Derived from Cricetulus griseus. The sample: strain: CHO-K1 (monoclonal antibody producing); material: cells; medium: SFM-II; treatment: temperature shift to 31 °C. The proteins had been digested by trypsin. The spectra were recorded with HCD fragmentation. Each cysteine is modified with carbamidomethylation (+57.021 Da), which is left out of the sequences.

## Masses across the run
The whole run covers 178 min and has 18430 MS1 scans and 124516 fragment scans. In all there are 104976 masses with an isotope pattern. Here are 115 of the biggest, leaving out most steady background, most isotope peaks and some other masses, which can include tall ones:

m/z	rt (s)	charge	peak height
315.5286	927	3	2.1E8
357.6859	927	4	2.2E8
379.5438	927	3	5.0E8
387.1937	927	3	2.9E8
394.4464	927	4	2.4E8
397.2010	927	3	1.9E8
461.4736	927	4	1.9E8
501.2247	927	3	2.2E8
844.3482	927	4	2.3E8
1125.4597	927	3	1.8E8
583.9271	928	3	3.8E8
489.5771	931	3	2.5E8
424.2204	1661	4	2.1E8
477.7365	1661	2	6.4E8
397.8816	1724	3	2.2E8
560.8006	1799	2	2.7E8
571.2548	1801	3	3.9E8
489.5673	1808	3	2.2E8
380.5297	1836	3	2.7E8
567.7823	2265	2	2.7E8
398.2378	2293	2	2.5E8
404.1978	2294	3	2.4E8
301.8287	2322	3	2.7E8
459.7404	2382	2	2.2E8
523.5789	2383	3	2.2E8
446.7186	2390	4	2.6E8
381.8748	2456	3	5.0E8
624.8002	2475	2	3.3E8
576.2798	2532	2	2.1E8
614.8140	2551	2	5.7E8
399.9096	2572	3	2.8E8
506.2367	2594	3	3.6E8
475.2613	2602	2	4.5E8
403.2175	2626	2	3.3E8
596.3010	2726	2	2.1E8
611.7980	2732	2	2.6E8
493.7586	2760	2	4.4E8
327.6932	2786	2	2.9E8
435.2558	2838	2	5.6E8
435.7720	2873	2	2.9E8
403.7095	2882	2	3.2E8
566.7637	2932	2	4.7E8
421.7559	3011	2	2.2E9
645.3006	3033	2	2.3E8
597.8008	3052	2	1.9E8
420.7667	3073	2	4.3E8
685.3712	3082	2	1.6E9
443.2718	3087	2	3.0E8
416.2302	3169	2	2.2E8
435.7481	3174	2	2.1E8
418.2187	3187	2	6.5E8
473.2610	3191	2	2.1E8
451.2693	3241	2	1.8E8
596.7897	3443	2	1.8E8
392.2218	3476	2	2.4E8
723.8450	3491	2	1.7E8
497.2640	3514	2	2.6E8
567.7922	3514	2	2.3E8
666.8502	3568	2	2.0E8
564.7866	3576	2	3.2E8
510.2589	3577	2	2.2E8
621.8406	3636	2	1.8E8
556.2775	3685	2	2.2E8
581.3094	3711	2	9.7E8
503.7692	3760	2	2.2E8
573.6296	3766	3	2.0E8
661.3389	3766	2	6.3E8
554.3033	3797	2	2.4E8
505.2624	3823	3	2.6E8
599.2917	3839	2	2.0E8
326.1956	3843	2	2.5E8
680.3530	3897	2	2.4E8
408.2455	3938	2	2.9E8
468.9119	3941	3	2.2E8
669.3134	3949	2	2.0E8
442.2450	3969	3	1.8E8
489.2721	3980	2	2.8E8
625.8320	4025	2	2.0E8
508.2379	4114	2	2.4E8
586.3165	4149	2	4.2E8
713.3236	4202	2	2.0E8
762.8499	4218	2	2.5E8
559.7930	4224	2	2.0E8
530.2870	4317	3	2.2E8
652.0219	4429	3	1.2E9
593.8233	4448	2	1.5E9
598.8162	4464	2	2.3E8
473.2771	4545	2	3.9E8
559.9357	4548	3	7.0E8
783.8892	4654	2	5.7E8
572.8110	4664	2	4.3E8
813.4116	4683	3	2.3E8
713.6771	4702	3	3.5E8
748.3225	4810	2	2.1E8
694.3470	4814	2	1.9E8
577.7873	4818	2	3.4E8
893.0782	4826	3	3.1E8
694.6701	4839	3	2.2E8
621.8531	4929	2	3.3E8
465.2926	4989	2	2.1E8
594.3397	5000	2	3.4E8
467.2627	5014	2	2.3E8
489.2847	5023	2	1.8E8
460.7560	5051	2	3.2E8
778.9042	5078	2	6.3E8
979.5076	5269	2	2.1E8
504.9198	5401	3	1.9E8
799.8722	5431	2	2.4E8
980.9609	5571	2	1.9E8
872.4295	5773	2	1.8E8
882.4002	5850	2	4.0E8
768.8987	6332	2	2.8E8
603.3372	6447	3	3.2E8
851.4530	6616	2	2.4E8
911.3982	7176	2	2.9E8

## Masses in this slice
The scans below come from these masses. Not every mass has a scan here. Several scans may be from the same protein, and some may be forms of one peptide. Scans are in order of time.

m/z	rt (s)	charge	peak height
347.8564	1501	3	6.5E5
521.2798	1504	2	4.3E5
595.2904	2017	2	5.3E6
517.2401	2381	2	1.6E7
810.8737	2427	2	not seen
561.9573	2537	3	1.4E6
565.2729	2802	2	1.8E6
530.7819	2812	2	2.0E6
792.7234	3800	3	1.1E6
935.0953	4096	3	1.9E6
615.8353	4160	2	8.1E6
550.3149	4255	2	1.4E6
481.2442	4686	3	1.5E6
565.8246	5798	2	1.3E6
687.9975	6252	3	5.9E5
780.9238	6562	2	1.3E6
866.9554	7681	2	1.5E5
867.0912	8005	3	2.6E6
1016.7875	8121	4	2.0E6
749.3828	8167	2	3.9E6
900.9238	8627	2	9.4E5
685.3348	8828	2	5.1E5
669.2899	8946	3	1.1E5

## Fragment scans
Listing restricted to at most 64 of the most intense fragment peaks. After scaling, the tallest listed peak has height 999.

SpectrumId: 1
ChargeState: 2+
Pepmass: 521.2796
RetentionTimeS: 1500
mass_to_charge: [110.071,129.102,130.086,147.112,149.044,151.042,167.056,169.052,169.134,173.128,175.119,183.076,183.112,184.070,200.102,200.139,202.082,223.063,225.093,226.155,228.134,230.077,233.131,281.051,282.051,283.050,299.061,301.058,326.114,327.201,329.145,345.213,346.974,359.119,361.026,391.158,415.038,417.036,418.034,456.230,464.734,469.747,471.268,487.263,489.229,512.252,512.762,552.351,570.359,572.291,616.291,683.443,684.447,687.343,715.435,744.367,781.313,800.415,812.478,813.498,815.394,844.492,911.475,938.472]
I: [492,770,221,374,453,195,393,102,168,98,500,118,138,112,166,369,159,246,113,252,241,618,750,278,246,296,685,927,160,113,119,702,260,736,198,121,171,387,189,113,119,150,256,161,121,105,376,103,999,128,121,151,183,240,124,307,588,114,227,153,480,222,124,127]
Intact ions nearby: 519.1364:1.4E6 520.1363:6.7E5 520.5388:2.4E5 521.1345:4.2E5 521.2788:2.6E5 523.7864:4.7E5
What each peak is:
y1: 147.112
y3: 345.213
y5: 570.359
y6: 683.443
y7: 812.478
b2: 230.077
b3: 359.119
y1-18: 129.102
y1-17: 130.086
y3-18: 327.201
y5-18: 552.351
a2: 202.082
precursor-17(2+): 512.762
Candidate: NDEIPKPTK (99%)

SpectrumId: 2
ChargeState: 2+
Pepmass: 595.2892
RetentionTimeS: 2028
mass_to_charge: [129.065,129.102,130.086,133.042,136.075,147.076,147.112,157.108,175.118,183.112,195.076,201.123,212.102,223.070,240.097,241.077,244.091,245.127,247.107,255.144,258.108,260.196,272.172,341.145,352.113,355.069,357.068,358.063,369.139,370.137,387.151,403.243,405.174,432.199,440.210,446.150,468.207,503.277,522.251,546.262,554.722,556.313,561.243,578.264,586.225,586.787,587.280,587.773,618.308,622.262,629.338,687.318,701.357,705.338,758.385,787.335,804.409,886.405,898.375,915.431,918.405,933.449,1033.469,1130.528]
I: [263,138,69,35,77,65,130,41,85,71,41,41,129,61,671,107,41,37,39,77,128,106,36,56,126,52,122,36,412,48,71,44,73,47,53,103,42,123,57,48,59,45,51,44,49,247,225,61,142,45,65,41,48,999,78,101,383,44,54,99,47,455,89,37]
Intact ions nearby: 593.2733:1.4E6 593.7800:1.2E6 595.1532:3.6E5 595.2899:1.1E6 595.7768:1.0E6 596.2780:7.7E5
What each peak is:
y1: 175.118
y2: 272.172
y3: 432.199
y4: 561.243
y6: 787.335
y7: 886.405
y8: 1033.469
b3: 403.243
b5: 629.338
b6: 758.385
b7: 918.405
y1-18: 157.108
y2-17: 255.144
Imm-C(cam): 133.042
Candidate: RFVPEECPR (90%)

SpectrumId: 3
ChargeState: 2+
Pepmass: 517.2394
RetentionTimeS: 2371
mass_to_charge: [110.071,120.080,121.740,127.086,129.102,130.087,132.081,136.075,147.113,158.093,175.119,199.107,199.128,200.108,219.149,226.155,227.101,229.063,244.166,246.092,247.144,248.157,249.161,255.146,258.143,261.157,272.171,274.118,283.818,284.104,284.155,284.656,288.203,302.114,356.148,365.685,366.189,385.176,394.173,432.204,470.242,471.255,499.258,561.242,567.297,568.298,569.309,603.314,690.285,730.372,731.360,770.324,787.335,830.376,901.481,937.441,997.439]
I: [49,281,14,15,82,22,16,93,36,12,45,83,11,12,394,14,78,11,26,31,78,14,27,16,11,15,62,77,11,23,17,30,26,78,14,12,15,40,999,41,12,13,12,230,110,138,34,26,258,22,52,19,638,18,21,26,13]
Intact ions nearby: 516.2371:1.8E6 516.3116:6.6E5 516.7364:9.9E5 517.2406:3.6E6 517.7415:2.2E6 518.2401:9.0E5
Against scan 2, the neutral mass is about 156.10 Da lighter. Shared peaks include that scan's y1, y2, y3, y4 and y6. Shifted by that mass: scan 2's b3 to 247.144 (b2 here).
What each peak is:
y1: 175.119
y2: 272.171
y3: 432.204
y4: 561.242
y5: 690.285
y6: 787.335
y6(2+): 394.173
b2: 247.144
y1-17: 158.093
y2-17: 255.146
y6-17: 770.324
a2: 219.149
internal-PE-28: 199.107
internal-PE: 227.101
Imm-F: 120.080
Candidate: FVPEECPR (99%)

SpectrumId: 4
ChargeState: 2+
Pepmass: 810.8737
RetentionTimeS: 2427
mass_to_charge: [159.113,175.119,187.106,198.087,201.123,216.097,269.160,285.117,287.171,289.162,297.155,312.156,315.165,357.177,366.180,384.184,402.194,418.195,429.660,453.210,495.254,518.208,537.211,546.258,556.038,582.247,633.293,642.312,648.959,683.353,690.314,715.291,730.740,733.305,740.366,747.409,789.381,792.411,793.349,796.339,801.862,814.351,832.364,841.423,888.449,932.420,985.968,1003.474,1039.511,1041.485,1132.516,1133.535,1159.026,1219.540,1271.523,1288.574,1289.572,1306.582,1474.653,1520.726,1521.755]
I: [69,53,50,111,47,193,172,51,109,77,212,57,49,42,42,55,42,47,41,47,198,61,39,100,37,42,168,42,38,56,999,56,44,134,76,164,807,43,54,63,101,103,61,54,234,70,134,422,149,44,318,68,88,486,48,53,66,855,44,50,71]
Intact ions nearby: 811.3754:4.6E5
What each peak is:
y1: 175.119
y2: 289.162
y4: 546.258
y5: 633.293
y6: 690.314
y7: 789.381
y8: 888.449
y9: 1003.474
y10: 1132.516
y11: 1219.540
y12: 1306.582
b3: 216.097
b4: 315.165
b5: 402.194
b9: 832.364
y12-18: 1288.574
b3-18: 198.087
b4-18: 297.155
b5-18: 384.184
b8-18: 715.291
b9-18: 814.351
a4: 287.171
precursor-18(2+): 801.862
internal-SV-28: 159.113
internal-SV: 187.106
y12-18+i: 1289.572
Candidate: AGSVSSEDVVGSQENR (99%)

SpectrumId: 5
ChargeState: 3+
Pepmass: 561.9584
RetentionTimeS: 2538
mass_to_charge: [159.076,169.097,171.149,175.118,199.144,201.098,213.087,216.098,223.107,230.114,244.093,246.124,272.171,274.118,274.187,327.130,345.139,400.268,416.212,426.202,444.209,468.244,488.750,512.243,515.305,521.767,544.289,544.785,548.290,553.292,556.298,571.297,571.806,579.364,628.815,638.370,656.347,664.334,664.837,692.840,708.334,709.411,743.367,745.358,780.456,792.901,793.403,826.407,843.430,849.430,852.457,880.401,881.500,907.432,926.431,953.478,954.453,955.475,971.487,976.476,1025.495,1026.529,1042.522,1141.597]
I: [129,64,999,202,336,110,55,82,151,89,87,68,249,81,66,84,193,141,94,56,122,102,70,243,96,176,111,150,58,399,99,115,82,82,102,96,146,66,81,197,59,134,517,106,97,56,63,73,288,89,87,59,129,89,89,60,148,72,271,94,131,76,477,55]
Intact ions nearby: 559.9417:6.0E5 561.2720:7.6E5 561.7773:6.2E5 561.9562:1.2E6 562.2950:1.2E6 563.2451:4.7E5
What each peak is:
y1: 175.118
y2: 272.171
y3: 400.268
y7: 843.430
y8: 971.487
y9: 1042.522
y9(2+): 521.767
y10: 1141.597
y10(2+): 571.297
y11(2+): 628.815
y12(2+): 664.334
y13(2+): 692.840
y14(2+): 743.367
y15(2+): 792.901
b2: 199.144
y7-17: 826.407
y8-18: 953.478
y8-17: 954.453
y9-17: 1025.495
a2: 171.149
internal-TG: 159.076
internal-TGA: 230.114
internal-GAD: 244.093
internal-TGAD: 345.139
y12(2+)+i: 664.837
y15(2+)+i: 793.403
Candidate: VVTGADVAQVNDDKPR (99%)

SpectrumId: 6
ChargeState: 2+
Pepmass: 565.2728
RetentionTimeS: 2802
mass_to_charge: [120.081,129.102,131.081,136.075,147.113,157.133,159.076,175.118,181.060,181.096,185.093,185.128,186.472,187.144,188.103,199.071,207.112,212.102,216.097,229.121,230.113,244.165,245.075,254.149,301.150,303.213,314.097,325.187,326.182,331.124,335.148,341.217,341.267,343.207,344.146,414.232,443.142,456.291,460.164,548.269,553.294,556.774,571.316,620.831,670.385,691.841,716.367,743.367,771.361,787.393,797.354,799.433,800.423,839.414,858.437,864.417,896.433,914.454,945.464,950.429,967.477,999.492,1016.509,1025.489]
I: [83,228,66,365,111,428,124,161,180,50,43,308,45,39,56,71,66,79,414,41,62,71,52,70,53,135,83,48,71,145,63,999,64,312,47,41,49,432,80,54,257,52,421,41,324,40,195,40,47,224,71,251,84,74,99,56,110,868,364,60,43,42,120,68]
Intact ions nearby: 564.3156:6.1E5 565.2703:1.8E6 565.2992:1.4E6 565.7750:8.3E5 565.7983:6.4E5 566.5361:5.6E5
What each peak is:
y1: 175.118
y3: 343.207
y4: 456.291
y5: 571.316
y6: 670.385
y7: 799.433
y8: 914.454
b2: 216.097
b3: 331.124
b4: 460.164
y3-17: 326.182
y9-17: 1025.489
b2-17: 199.071
b3-17: 314.097
b4-17: 443.142
a2: 188.103
internal-DE: 245.075
internal-DEV: 344.146
Candidate: SQDEVDIPAR (99%)
Probably mixed in: LASAAYPDPPK [z=2] - y1 147.113, b2 185.128, y2 244.165, y3 341.217, b5 414.232, y5 553.294, y7 787.393, y8 858.437, y9 945.464

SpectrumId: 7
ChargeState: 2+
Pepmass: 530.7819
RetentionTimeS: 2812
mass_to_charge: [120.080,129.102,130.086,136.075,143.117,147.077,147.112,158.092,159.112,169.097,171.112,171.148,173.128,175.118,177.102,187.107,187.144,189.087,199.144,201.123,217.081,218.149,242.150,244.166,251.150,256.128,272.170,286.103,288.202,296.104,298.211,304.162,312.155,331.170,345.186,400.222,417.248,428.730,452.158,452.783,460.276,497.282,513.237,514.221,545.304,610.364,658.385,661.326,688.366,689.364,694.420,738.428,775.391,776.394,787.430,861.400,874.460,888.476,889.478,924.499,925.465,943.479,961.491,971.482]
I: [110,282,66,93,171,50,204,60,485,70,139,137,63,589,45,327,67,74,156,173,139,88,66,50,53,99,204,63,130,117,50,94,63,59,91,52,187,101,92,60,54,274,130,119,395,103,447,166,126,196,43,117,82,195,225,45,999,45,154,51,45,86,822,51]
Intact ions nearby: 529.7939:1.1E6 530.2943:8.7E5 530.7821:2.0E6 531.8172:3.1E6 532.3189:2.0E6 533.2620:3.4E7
What each peak is:
y1: 175.118
y2: 304.162
y3: 417.248
y4: 545.304
y5: 658.385
y6: 787.430
y7: 874.460
y8: 961.491
b2: 187.107
y1-17: 158.092
y3-17: 400.222
y7-18(2+): 428.730
y8-18: 943.479
b2-18: 169.097
b3-18: 256.128
a2: 159.112
internal-SE-28: 189.087
internal-SE: 217.081
internal-LQ: 242.150
Candidate: VSSELQIER (99%)

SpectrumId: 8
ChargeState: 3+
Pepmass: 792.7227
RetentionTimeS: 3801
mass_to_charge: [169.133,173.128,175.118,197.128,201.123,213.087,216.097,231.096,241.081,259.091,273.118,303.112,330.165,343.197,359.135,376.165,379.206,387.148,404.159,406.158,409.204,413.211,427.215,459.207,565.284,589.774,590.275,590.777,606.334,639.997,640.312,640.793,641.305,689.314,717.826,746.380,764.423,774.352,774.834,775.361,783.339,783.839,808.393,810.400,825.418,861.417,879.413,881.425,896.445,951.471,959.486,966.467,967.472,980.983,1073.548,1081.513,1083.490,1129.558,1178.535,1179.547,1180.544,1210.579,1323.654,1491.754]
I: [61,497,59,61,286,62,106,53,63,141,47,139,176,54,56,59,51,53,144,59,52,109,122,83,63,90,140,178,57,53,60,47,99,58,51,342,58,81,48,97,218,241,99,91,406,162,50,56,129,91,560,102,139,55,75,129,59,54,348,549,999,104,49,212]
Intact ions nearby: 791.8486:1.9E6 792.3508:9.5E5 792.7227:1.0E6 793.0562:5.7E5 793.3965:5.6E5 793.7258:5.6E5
What each peak is:
y8: 825.418
y8(2+): 413.211
y9: 896.445
y12: 1210.579
y13: 1323.654
y15: 1491.754
y15(2+): 746.380
y17(2+): 861.417
y19(2+): 959.486
b2: 201.123
b3: 330.165
b4: 459.207
y8-17: 808.393
a2: 173.128
internal-EPVT: 427.215
Candidate: SLEEPVTEPALENAAPSTHGAQK (90%)
Probably mixed in: MGNTPDSASDNLGFR [z=2] - y1 175.118, b3 303.112, y3 379.206, b4 404.159, y5 606.334, y9 966.467, y11 1178.535

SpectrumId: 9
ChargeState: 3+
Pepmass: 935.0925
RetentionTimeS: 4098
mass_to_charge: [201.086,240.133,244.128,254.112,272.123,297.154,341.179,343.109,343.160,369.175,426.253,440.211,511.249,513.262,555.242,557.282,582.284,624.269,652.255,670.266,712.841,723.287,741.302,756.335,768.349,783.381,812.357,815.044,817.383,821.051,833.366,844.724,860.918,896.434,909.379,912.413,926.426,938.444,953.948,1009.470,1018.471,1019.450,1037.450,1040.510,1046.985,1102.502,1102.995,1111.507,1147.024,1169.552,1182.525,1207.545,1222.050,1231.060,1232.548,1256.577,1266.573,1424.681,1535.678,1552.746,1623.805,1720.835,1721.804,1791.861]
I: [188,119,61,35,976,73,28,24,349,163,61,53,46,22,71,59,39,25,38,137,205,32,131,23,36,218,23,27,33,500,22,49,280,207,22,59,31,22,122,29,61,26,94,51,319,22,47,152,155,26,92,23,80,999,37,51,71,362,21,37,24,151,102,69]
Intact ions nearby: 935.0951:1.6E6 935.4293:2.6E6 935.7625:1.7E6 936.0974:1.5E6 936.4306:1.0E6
What each peak is:
y4: 426.253
y5: 557.282
y7: 783.381
y8: 912.413
y9: 1040.510
y10: 1169.552
y11: 1256.577
y13: 1424.681
y13(2+): 712.841
y14: 1552.746
y15: 1623.805
y16: 1720.835
y16(2+): 860.918
y17: 1791.861
y17(2+): 896.434
y18(2+): 953.948
y19(2+): 1018.471
y20(2+): 1046.985
y21(2+): 1111.507
y22(2+): 1147.024
y23(2+): 1182.525
y24(2+): 1231.060
y25(3+): 844.724
b2: 201.086
b3: 272.123
b4: 343.160
b5: 440.211
b6: 511.249
b7: 582.284
b9: 768.349
b26(2+): 1266.573
y19-18(2+): 1009.470
y21-18(2+): 1102.502
y21-17(2+): 1102.995
y24-18(2+): 1222.050
b3-18: 254.112
a3: 244.128
internal-AAP: 240.133
internal-PAQ: 297.154
internal-PAAE: 369.175
internal-PASEK: 513.262
internal-PAAEGE: 555.242
Candidate: (ac)-SAAAPAAEGEDAPAQPASEKEPEMPGPR (99%)

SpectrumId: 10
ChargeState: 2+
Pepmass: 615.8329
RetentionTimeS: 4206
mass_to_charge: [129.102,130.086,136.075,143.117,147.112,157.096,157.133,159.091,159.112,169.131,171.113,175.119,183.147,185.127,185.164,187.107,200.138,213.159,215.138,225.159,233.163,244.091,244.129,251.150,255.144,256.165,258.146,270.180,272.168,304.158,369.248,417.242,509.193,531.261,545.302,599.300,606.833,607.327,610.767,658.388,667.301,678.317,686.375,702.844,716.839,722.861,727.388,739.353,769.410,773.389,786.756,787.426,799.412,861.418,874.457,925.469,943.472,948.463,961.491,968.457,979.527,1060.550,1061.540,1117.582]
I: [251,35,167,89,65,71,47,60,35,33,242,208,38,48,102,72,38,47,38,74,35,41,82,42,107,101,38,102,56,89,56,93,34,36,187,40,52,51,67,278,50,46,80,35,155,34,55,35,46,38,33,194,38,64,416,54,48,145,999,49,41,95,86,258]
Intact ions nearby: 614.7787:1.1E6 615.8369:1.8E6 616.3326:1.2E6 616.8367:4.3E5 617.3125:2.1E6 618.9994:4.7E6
Against scan 7, the neutral mass is about 170.10 Da heavier. Recurring here: that scan's y1, y2, y3, y4, y5, y6, y7 and y8.
What each peak is:
y1: 175.119
y2: 304.158
y3: 417.242
y4: 545.302
y5: 658.388
y6: 787.426
y7: 874.457
y8: 961.491
y9: 1060.550
y10: 1117.582
b2: 171.113
b3: 270.180
b7: 686.375
y6-18: 769.410
y8-18: 943.472
a2: 143.117
precursor-18(2+): 606.833
precursor-17(2+): 607.327
internal-GV-28: 129.102
internal-GV: 157.096
internal-VS-28: 159.112
internal-VS: 187.107
internal-GVS: 244.129
Candidate: LGVSSELQIER (99%)

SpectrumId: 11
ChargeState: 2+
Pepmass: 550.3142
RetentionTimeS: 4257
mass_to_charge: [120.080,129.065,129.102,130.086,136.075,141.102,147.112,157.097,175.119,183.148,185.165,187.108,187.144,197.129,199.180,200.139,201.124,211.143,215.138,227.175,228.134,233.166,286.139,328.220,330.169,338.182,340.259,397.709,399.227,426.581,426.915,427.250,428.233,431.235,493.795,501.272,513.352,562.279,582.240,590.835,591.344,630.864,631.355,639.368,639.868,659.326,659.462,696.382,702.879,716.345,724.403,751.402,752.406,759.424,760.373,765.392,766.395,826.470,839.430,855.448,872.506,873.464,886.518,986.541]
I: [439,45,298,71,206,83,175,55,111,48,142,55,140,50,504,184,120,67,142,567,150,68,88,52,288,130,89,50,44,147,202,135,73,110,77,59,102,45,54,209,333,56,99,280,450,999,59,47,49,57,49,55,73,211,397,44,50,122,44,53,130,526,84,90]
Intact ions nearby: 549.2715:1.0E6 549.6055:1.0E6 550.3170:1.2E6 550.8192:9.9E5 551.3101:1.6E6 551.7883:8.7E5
What each peak is:
y1: 175.119
y5: 431.235
y6: 562.279
y7: 659.326
y7(2+): 330.169
y8: 760.373
y9: 873.464
y10: 986.541
b2: 227.175
b3: 340.259
y9-18: 855.448
y9-18(2+): 428.233
a2: 199.180
internal-LLT: 328.220
Candidate: ILLTPMAAGGR (99%)

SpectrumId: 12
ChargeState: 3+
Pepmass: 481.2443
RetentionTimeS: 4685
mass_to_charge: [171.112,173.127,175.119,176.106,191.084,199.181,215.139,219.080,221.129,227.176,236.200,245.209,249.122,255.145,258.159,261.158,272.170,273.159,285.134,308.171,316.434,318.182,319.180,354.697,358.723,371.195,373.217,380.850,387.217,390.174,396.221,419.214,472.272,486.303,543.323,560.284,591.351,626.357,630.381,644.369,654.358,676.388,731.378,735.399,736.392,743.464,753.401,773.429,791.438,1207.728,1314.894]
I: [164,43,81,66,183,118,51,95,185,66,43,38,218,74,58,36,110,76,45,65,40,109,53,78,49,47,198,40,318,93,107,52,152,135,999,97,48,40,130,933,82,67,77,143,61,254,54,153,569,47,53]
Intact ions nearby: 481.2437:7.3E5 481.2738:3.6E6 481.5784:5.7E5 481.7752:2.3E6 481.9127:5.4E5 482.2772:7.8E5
What each peak is: no assignments
Candidate: no reliable match
Part of the spectrum fits: GLFTGLTPR [z=2] - b2 171.112, y1 175.119, y2 272.170, b3 318.182, y3 373.217, y4 486.303, y5 543.323, y6 644.369, y7 791.438

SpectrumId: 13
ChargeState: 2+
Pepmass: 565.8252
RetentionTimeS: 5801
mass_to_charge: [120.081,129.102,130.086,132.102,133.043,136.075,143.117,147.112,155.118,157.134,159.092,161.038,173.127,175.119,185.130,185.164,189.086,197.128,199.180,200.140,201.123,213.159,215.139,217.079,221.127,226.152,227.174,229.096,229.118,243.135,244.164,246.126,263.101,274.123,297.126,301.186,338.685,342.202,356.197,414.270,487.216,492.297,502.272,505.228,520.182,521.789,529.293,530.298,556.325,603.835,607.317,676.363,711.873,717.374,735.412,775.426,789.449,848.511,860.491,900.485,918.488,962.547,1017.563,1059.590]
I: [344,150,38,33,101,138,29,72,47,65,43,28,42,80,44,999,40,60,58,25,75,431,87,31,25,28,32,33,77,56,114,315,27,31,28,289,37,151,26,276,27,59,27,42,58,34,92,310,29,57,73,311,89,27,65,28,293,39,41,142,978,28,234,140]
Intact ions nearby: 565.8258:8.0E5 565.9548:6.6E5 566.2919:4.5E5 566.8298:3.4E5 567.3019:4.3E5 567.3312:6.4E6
What each peak is:
y1: 147.112
y2: 244.164
y3: 301.186
y4: 414.270
y5: 529.293
y6: 676.363
y6(2+): 338.685
y7: 789.449
y8: 918.488
y9: 1017.563
b2: 213.159
b3: 342.202
b6: 717.374
y1-18: 129.102
y1-17: 130.086
y2-18: 226.152
y8-18: 900.485
a2: 185.164
internal-VE-28: 201.123
internal-EI-28: 215.139
internal-VE: 229.118
internal-EI: 243.135
internal-FD: 263.101
internal-EIFD: 505.228
Imm-F: 120.081
Candidate: IVEIFDIGPK (99%)

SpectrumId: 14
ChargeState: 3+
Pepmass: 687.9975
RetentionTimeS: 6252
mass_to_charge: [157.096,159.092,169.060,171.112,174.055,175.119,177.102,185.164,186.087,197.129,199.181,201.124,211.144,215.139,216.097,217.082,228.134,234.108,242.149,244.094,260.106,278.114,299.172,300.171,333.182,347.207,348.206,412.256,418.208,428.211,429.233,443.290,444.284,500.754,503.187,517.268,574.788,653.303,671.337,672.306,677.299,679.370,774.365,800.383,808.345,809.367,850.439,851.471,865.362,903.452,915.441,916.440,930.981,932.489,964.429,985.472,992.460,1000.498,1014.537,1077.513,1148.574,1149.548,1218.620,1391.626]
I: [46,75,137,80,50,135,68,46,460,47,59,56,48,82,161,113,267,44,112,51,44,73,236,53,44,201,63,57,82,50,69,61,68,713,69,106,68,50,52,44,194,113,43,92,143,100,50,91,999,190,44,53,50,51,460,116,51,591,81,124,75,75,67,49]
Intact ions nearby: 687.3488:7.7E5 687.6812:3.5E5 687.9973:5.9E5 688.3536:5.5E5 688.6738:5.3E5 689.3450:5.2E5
What each peak is:
y1: 175.119
y3: 418.208
y4: 517.268
y5: 677.299
y6: 808.345
y7: 865.362
y8: 964.429
y9: 1077.513
y10: 1148.574
y10(2+): 574.788
y12: 1391.626
b2: 186.087
b3: 299.172
b4: 412.256
b10: 985.472
b2-17: 169.060
internal-VG: 157.096
internal-DQ-28: 216.097
internal-QL: 242.149
internal-DQ: 244.094
internal-CV: 260.106
internal-DQAL: 428.211
internal-CVNE: 503.187
Candidate: GQLIAGMDQALVGMCVNER (99%)

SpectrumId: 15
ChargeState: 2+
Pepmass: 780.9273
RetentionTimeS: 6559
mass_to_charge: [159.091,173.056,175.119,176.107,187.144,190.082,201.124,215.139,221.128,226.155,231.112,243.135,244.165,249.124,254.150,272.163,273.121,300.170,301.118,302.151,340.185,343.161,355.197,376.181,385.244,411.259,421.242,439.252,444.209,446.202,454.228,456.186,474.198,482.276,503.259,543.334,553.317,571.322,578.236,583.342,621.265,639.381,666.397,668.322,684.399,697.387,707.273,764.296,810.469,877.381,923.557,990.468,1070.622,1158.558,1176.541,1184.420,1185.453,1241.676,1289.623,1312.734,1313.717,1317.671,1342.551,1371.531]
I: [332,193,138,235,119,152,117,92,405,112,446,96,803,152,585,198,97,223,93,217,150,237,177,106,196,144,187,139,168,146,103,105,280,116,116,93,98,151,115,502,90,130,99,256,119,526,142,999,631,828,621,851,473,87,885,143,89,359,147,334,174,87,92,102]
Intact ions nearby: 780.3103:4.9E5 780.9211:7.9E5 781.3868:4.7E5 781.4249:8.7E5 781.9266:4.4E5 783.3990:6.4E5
What each peak is:
y2: 244.165
y5: 583.342
y6: 697.387
y7: 810.469
y8: 923.557
y9: 1070.622
y11: 1241.676
y12: 1312.734
b2: 249.124
b12: 1317.671
y2-18: 226.155
y3-18: 355.197
b2-18: 231.112
b3-18: 302.151
b5-17: 474.198
b6-17: 621.265
a2: 221.128
internal-PLE: 340.185
internal-NPLE: 454.228
Candidate: FTAGNFLINPLEPK (90%)
Probably mixed in: ASILWLIGENCER [z=2] - y1 175.119, b4 385.244, b5 571.322, y4 578.236, y5 707.273, y6 764.296, y7 877.381, y8 990.468, y9 1176.541, y10 1289.623

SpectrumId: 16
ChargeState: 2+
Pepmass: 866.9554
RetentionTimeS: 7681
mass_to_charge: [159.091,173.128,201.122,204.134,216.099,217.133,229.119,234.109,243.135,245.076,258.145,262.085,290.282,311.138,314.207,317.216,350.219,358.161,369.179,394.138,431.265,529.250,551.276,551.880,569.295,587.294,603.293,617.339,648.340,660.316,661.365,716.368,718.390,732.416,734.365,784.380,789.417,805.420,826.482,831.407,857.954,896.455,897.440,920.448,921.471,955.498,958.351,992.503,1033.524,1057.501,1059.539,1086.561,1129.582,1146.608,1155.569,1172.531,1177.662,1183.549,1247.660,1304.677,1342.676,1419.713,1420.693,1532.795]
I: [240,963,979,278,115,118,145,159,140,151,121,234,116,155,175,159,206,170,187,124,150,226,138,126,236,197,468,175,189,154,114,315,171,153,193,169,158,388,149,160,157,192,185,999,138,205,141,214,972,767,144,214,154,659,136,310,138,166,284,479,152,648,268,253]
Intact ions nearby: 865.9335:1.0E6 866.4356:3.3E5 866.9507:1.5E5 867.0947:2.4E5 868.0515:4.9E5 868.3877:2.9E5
What each peak is:
y2: 204.134
y3: 317.216
y4: 431.265
y5: 617.339
y6: 718.390
y7: 805.420
y8: 920.448
y9: 1033.524
y10: 1146.608
y11: 1247.660
y12: 1304.677
y13: 1419.713
y14: 1532.795
b2: 201.122
b3: 314.207
b6: 587.294
y10-17: 1129.582
b6-18: 569.295
a2: 173.128
precursor-18(2+): 857.954
internal-LD: 229.119
Imm-W: 159.091
Candidate: SLLDGTLLDSTWNLGK (99%)

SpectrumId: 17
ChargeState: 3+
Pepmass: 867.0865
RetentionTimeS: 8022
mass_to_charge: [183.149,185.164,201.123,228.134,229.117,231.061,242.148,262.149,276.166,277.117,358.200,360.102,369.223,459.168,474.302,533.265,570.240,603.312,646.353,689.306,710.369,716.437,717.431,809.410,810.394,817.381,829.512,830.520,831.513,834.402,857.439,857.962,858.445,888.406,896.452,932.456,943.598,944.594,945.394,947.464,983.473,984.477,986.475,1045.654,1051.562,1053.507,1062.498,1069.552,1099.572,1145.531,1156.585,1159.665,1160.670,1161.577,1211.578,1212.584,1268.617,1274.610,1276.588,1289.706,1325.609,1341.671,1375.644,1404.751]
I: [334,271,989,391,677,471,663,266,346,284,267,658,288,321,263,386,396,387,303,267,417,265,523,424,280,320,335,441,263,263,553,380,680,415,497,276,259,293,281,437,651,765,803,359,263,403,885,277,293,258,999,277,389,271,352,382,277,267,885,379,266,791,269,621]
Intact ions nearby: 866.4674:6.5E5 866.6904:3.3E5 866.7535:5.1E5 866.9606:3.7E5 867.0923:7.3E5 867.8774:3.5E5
What each peak is:
y6: 710.369
y7: 857.439
y8: 986.475
y9: 1099.572
y10: 1156.585
y12: 1341.671
b2: 201.123
b7: 689.306
b8: 817.381
b9: 888.406
b11: 1145.531
y17-17(2+): 947.464
internal-ALG: 242.148
Candidate: TVDSSQAQAWALGQGLEFFETSVK (90%)
Probably mixed in: FEVNISELPDEIDISSYIEQTR [z=3] - y2 276.166, b2 277.117, y4 533.265, b5 603.312, y5 646.353, y6 809.410, y7 896.452, y8 983.473

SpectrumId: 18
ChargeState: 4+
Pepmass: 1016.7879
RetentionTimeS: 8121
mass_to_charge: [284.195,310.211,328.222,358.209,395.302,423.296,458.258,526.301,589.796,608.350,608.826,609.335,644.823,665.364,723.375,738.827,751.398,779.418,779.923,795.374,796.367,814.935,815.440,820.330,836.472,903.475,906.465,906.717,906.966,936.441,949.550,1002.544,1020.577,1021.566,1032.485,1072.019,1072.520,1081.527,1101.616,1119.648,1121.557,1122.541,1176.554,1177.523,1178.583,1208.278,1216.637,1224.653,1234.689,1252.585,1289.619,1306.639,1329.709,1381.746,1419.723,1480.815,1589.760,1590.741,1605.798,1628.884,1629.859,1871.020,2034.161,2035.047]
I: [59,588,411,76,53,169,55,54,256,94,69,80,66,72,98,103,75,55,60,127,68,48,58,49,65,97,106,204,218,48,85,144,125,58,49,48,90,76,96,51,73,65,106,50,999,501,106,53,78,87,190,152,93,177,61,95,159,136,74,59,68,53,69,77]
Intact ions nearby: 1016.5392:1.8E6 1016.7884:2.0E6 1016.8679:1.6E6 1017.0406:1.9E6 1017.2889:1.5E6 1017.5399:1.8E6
What each peak is:
y3: 358.209
y5: 608.350
y6: 723.375
y7: 836.472
y8: 949.550
y9: 1020.577
y10: 1119.648
y11: 1234.689
y12: 1381.746
y13: 1480.815
y34(3+): 1208.278
b3: 328.222
y11-18(2+): 608.826
y11-17(2+): 609.335
b3-18: 310.211
b4-18: 423.296
internal-VAL: 284.195
internal-PPFLA: 526.301
Candidate: IITIPPFLAYGEEGDGKDIPGQASLVFDVALLDLHNPK isolated at M+1 (80%); or IITIPPFLAYGEEGDGKDIPGQ(deam)ASLVFDVALLDLHNPK (5%)
The extra dalton could be deamidation or an isotope peak.

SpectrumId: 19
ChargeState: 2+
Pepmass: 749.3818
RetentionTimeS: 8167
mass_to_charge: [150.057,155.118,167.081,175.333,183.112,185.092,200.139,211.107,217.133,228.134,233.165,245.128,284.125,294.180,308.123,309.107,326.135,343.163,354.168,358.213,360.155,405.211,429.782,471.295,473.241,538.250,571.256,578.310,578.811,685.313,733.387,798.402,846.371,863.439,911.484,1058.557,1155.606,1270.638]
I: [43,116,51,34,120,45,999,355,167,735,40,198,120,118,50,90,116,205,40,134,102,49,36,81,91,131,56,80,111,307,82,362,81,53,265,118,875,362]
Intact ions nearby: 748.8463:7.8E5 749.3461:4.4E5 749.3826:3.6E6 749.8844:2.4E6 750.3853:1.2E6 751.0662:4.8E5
What each peak is:
y2: 294.180
y4: 538.250
y5: 685.313
y6: 798.402
y7: 911.484
y8: 1058.557
y9: 1155.606
y9(2+): 578.310
y10: 1270.638
b2: 228.134
b3: 343.163
y3-18: 405.211
b2-17: 211.107
b3-17: 326.135
a2: 200.139
internal-PF-28: 217.133
internal-PF: 245.128
internal-PFL: 358.213
internal-DPF: 360.155
internal-PFLL: 471.295
internal-LDPF: 473.241
internal-PFLLFD: 733.387
y9(2+)+i: 578.811
Candidate: NLDPFLLFDEFK (99%)

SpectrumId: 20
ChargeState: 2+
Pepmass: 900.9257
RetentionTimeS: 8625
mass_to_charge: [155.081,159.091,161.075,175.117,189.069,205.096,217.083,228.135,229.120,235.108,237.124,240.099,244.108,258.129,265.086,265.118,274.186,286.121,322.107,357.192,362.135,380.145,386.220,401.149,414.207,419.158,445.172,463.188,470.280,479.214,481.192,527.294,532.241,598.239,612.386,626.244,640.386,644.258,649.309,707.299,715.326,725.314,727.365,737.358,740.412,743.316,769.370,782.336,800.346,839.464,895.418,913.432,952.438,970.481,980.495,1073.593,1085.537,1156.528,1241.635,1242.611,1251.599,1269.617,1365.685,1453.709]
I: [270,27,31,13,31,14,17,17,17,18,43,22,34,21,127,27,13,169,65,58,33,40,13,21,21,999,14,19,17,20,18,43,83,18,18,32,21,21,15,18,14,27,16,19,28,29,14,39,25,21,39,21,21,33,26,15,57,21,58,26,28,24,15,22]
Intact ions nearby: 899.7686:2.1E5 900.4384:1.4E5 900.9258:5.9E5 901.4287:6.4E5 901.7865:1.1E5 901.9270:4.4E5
What each peak is:
y2: 265.086
y3: 322.107
y4: 419.158
y5: 532.241
b2: 265.118
b3: 380.145
b4: 481.192
b5: 644.258
b6: 743.316
b7: 800.346
b8: 913.432
b10: 1156.528
b11: 1269.617
y4-18: 401.149
b3-18: 362.135
b4-18: 463.188
b5-18: 626.244
b6-18: 725.314
b7-18: 782.336
b8-18: 895.418
b9-18: 952.438
b11-18: 1251.599
a2: 237.124
a6: 715.326
internal-PG: 155.081
internal-GM-28: 161.075
internal-GM: 189.069
internal-DT: 217.083
internal-GIG: 228.135
internal-GW: 244.108
internal-PGM: 286.121
internal-IGW: 357.192
internal-DTYV: 479.214
Imm-W: 159.091
Candidate: TYDTYVGIGWLIPGMD (99%)

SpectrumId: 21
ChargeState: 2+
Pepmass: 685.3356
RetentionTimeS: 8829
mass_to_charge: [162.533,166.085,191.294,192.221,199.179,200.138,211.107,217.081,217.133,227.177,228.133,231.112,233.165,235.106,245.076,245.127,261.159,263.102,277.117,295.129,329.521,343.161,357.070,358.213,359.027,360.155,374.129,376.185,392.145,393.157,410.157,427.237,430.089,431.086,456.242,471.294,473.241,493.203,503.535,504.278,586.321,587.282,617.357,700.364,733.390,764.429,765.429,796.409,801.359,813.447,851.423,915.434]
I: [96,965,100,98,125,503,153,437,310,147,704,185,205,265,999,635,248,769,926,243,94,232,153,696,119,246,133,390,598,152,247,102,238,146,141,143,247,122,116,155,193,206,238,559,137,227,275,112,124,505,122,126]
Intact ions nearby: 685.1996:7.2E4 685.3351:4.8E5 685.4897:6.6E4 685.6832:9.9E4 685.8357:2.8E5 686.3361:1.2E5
Relative to scan 19, the neutral mass is about 128.09 Da lighter. Shared peaks include that scan's b2 and b3. Moved by the same mass: scan 19's y2 to 166.085 (y1 here), y4 to 410.157 (y3 here).
What each peak is:
y1: 166.085
y2: 295.129
y3: 410.157
b2: 228.133
b3: 343.161
b5: 587.282
b6: 700.364
b7: 813.447
y2-18: 277.117
y3-18: 392.145
b2-17: 211.107
a2: 200.138
internal-PFL: 358.213
internal-DPF: 360.155
internal-LFD: 376.185
internal-PFLL: 471.294
internal-LDPF: 473.241
internal-PFLLFD: 733.390
Candidate: NLDPFLLFDEF (99%)

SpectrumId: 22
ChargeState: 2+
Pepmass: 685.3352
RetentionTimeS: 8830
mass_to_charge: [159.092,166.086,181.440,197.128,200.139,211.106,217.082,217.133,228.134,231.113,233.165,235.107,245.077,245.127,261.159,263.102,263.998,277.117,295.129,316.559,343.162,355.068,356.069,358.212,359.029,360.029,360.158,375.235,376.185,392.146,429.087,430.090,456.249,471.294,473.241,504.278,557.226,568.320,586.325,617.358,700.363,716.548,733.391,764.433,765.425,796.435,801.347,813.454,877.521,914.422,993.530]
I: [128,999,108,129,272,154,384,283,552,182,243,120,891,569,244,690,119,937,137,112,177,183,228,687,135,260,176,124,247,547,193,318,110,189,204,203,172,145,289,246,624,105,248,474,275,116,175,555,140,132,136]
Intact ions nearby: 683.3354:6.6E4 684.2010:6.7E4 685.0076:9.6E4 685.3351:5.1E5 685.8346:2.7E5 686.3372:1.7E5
The same precursor as scan 21 and at about the same time. The peaks in common include that scan's b2, b3, b6, b7, y1 and y2.
What each peak is:
y1: 166.086
y2: 295.129
y4: 557.226
b2: 228.134
b3: 343.162
b6: 700.363
b7: 813.454
y2-18: 277.117
y3-18: 392.146
b2-17: 211.106
b7-17: 796.435
a2: 200.139
internal-PFL: 358.212
internal-DPF: 360.158
internal-LFD: 376.185
internal-PFLL: 471.294
internal-LDPF: 473.241
internal-PFLLFD: 733.391
Candidate: NLDPFLLFDEF (99%)

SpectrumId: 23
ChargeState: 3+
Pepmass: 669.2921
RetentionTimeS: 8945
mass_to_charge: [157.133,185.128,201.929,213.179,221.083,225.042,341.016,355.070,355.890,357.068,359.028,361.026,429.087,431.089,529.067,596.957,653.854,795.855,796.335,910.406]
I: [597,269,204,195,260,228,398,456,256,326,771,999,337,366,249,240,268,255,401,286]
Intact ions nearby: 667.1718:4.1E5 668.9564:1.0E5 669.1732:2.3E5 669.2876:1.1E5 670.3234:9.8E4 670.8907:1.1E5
What each peak is: no assignments
Candidate: no reliable match

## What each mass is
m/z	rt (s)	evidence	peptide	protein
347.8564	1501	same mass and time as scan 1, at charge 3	NDEIPKPTK	Pir
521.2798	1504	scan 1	NDEIPKPTK	Pir
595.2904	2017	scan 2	RFVPEECPR	Fkbp9
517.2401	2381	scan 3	FVPEECPR	Fkbp9
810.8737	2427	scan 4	AGSVSSEDVVGSQENR	Biorientation of chromosomes in cell division protein 1 (A0A061IIC1)
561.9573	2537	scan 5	VVTGADVAQVNDDKPR	Biorientation of chromosomes in cell division protein 1 (A0A061IIC1)
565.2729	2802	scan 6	SQDEVDIPAR	Collagen alpha-1(XII) chain (A0A061I412)
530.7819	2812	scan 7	VSSELQIER	Fkbp9
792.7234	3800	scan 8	SLEEPVTEPALENAAPSTHGAQK	Biorientation of chromosomes in cell division protein 1 (A0A061IIC1)
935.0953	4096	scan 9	(ac)-SAAAPAAEGEDAPAQPASEKEPEMPGPR	Protein DEK (A0A8C2LGP8)
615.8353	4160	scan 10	LGVSSELQIER	Fkbp9
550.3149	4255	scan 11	ILLTPMAAGGR	Collagen alpha-1(XII) chain (A0A061I412)
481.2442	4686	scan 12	unknown	-
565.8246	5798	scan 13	IVEIFDIGPK	Collagen alpha-1(XII) chain (A0A061I412)
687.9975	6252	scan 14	GQLIAGMDQALVGMCVNER	Fkbp9
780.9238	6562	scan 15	FTAGNFLINPLEPK	Srpk1
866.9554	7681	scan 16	SLLDGTLLDSTWNLGK	Fkbp9
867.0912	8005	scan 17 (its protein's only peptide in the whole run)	TVDSSQAQAWALGQGLEFFETSVK	Ift27 (rests on one peptide)
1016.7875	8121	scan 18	IITIPPFLAYGEEGDGKDIPGQASLVFDVALLDLHNPK isolated at M+1 (uncertain)	Fkbp9
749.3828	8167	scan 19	NLDPFLLFDEFK	Pir
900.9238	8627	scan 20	TYDTYVGIGWLIPGMD	Fkbp9
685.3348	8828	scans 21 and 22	NLDPFLLFDEF	Pir
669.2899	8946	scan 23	unknown	-

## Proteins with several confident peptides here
- Scans 1, 19, 21 and 22: 3 peptides of Pirin (Pir, A0A061HUL9). These scans cover residues 35-46 and 136-144 of its 290 residues.
- Scans 2, 3, 7, 10, 14, 16, 18 and 20: 8 peptides of peptidylprolyl isomerase (Fkbp9, G3HMQ0). These scans cover residues 30-49, 88-106, 192-207, 220-257 and 399-414 of its 570 residues.
- Scans 4, 5 and 8: 3 peptides of Biorientation of chromosomes in cell division protein 1 (H671_1g2864, A0A061IIC1). These scans cover residues 972-994, 1691-1706 and 1746-1761 of its 3067 residues.
- Scans 6, 11 and 13: 3 peptides of Collagen alpha-1(XII) chain (H671_4g11986, A0A061I412). These scans cover residues 253-262, 366-376 and 1225-1234 of its 3201 residues.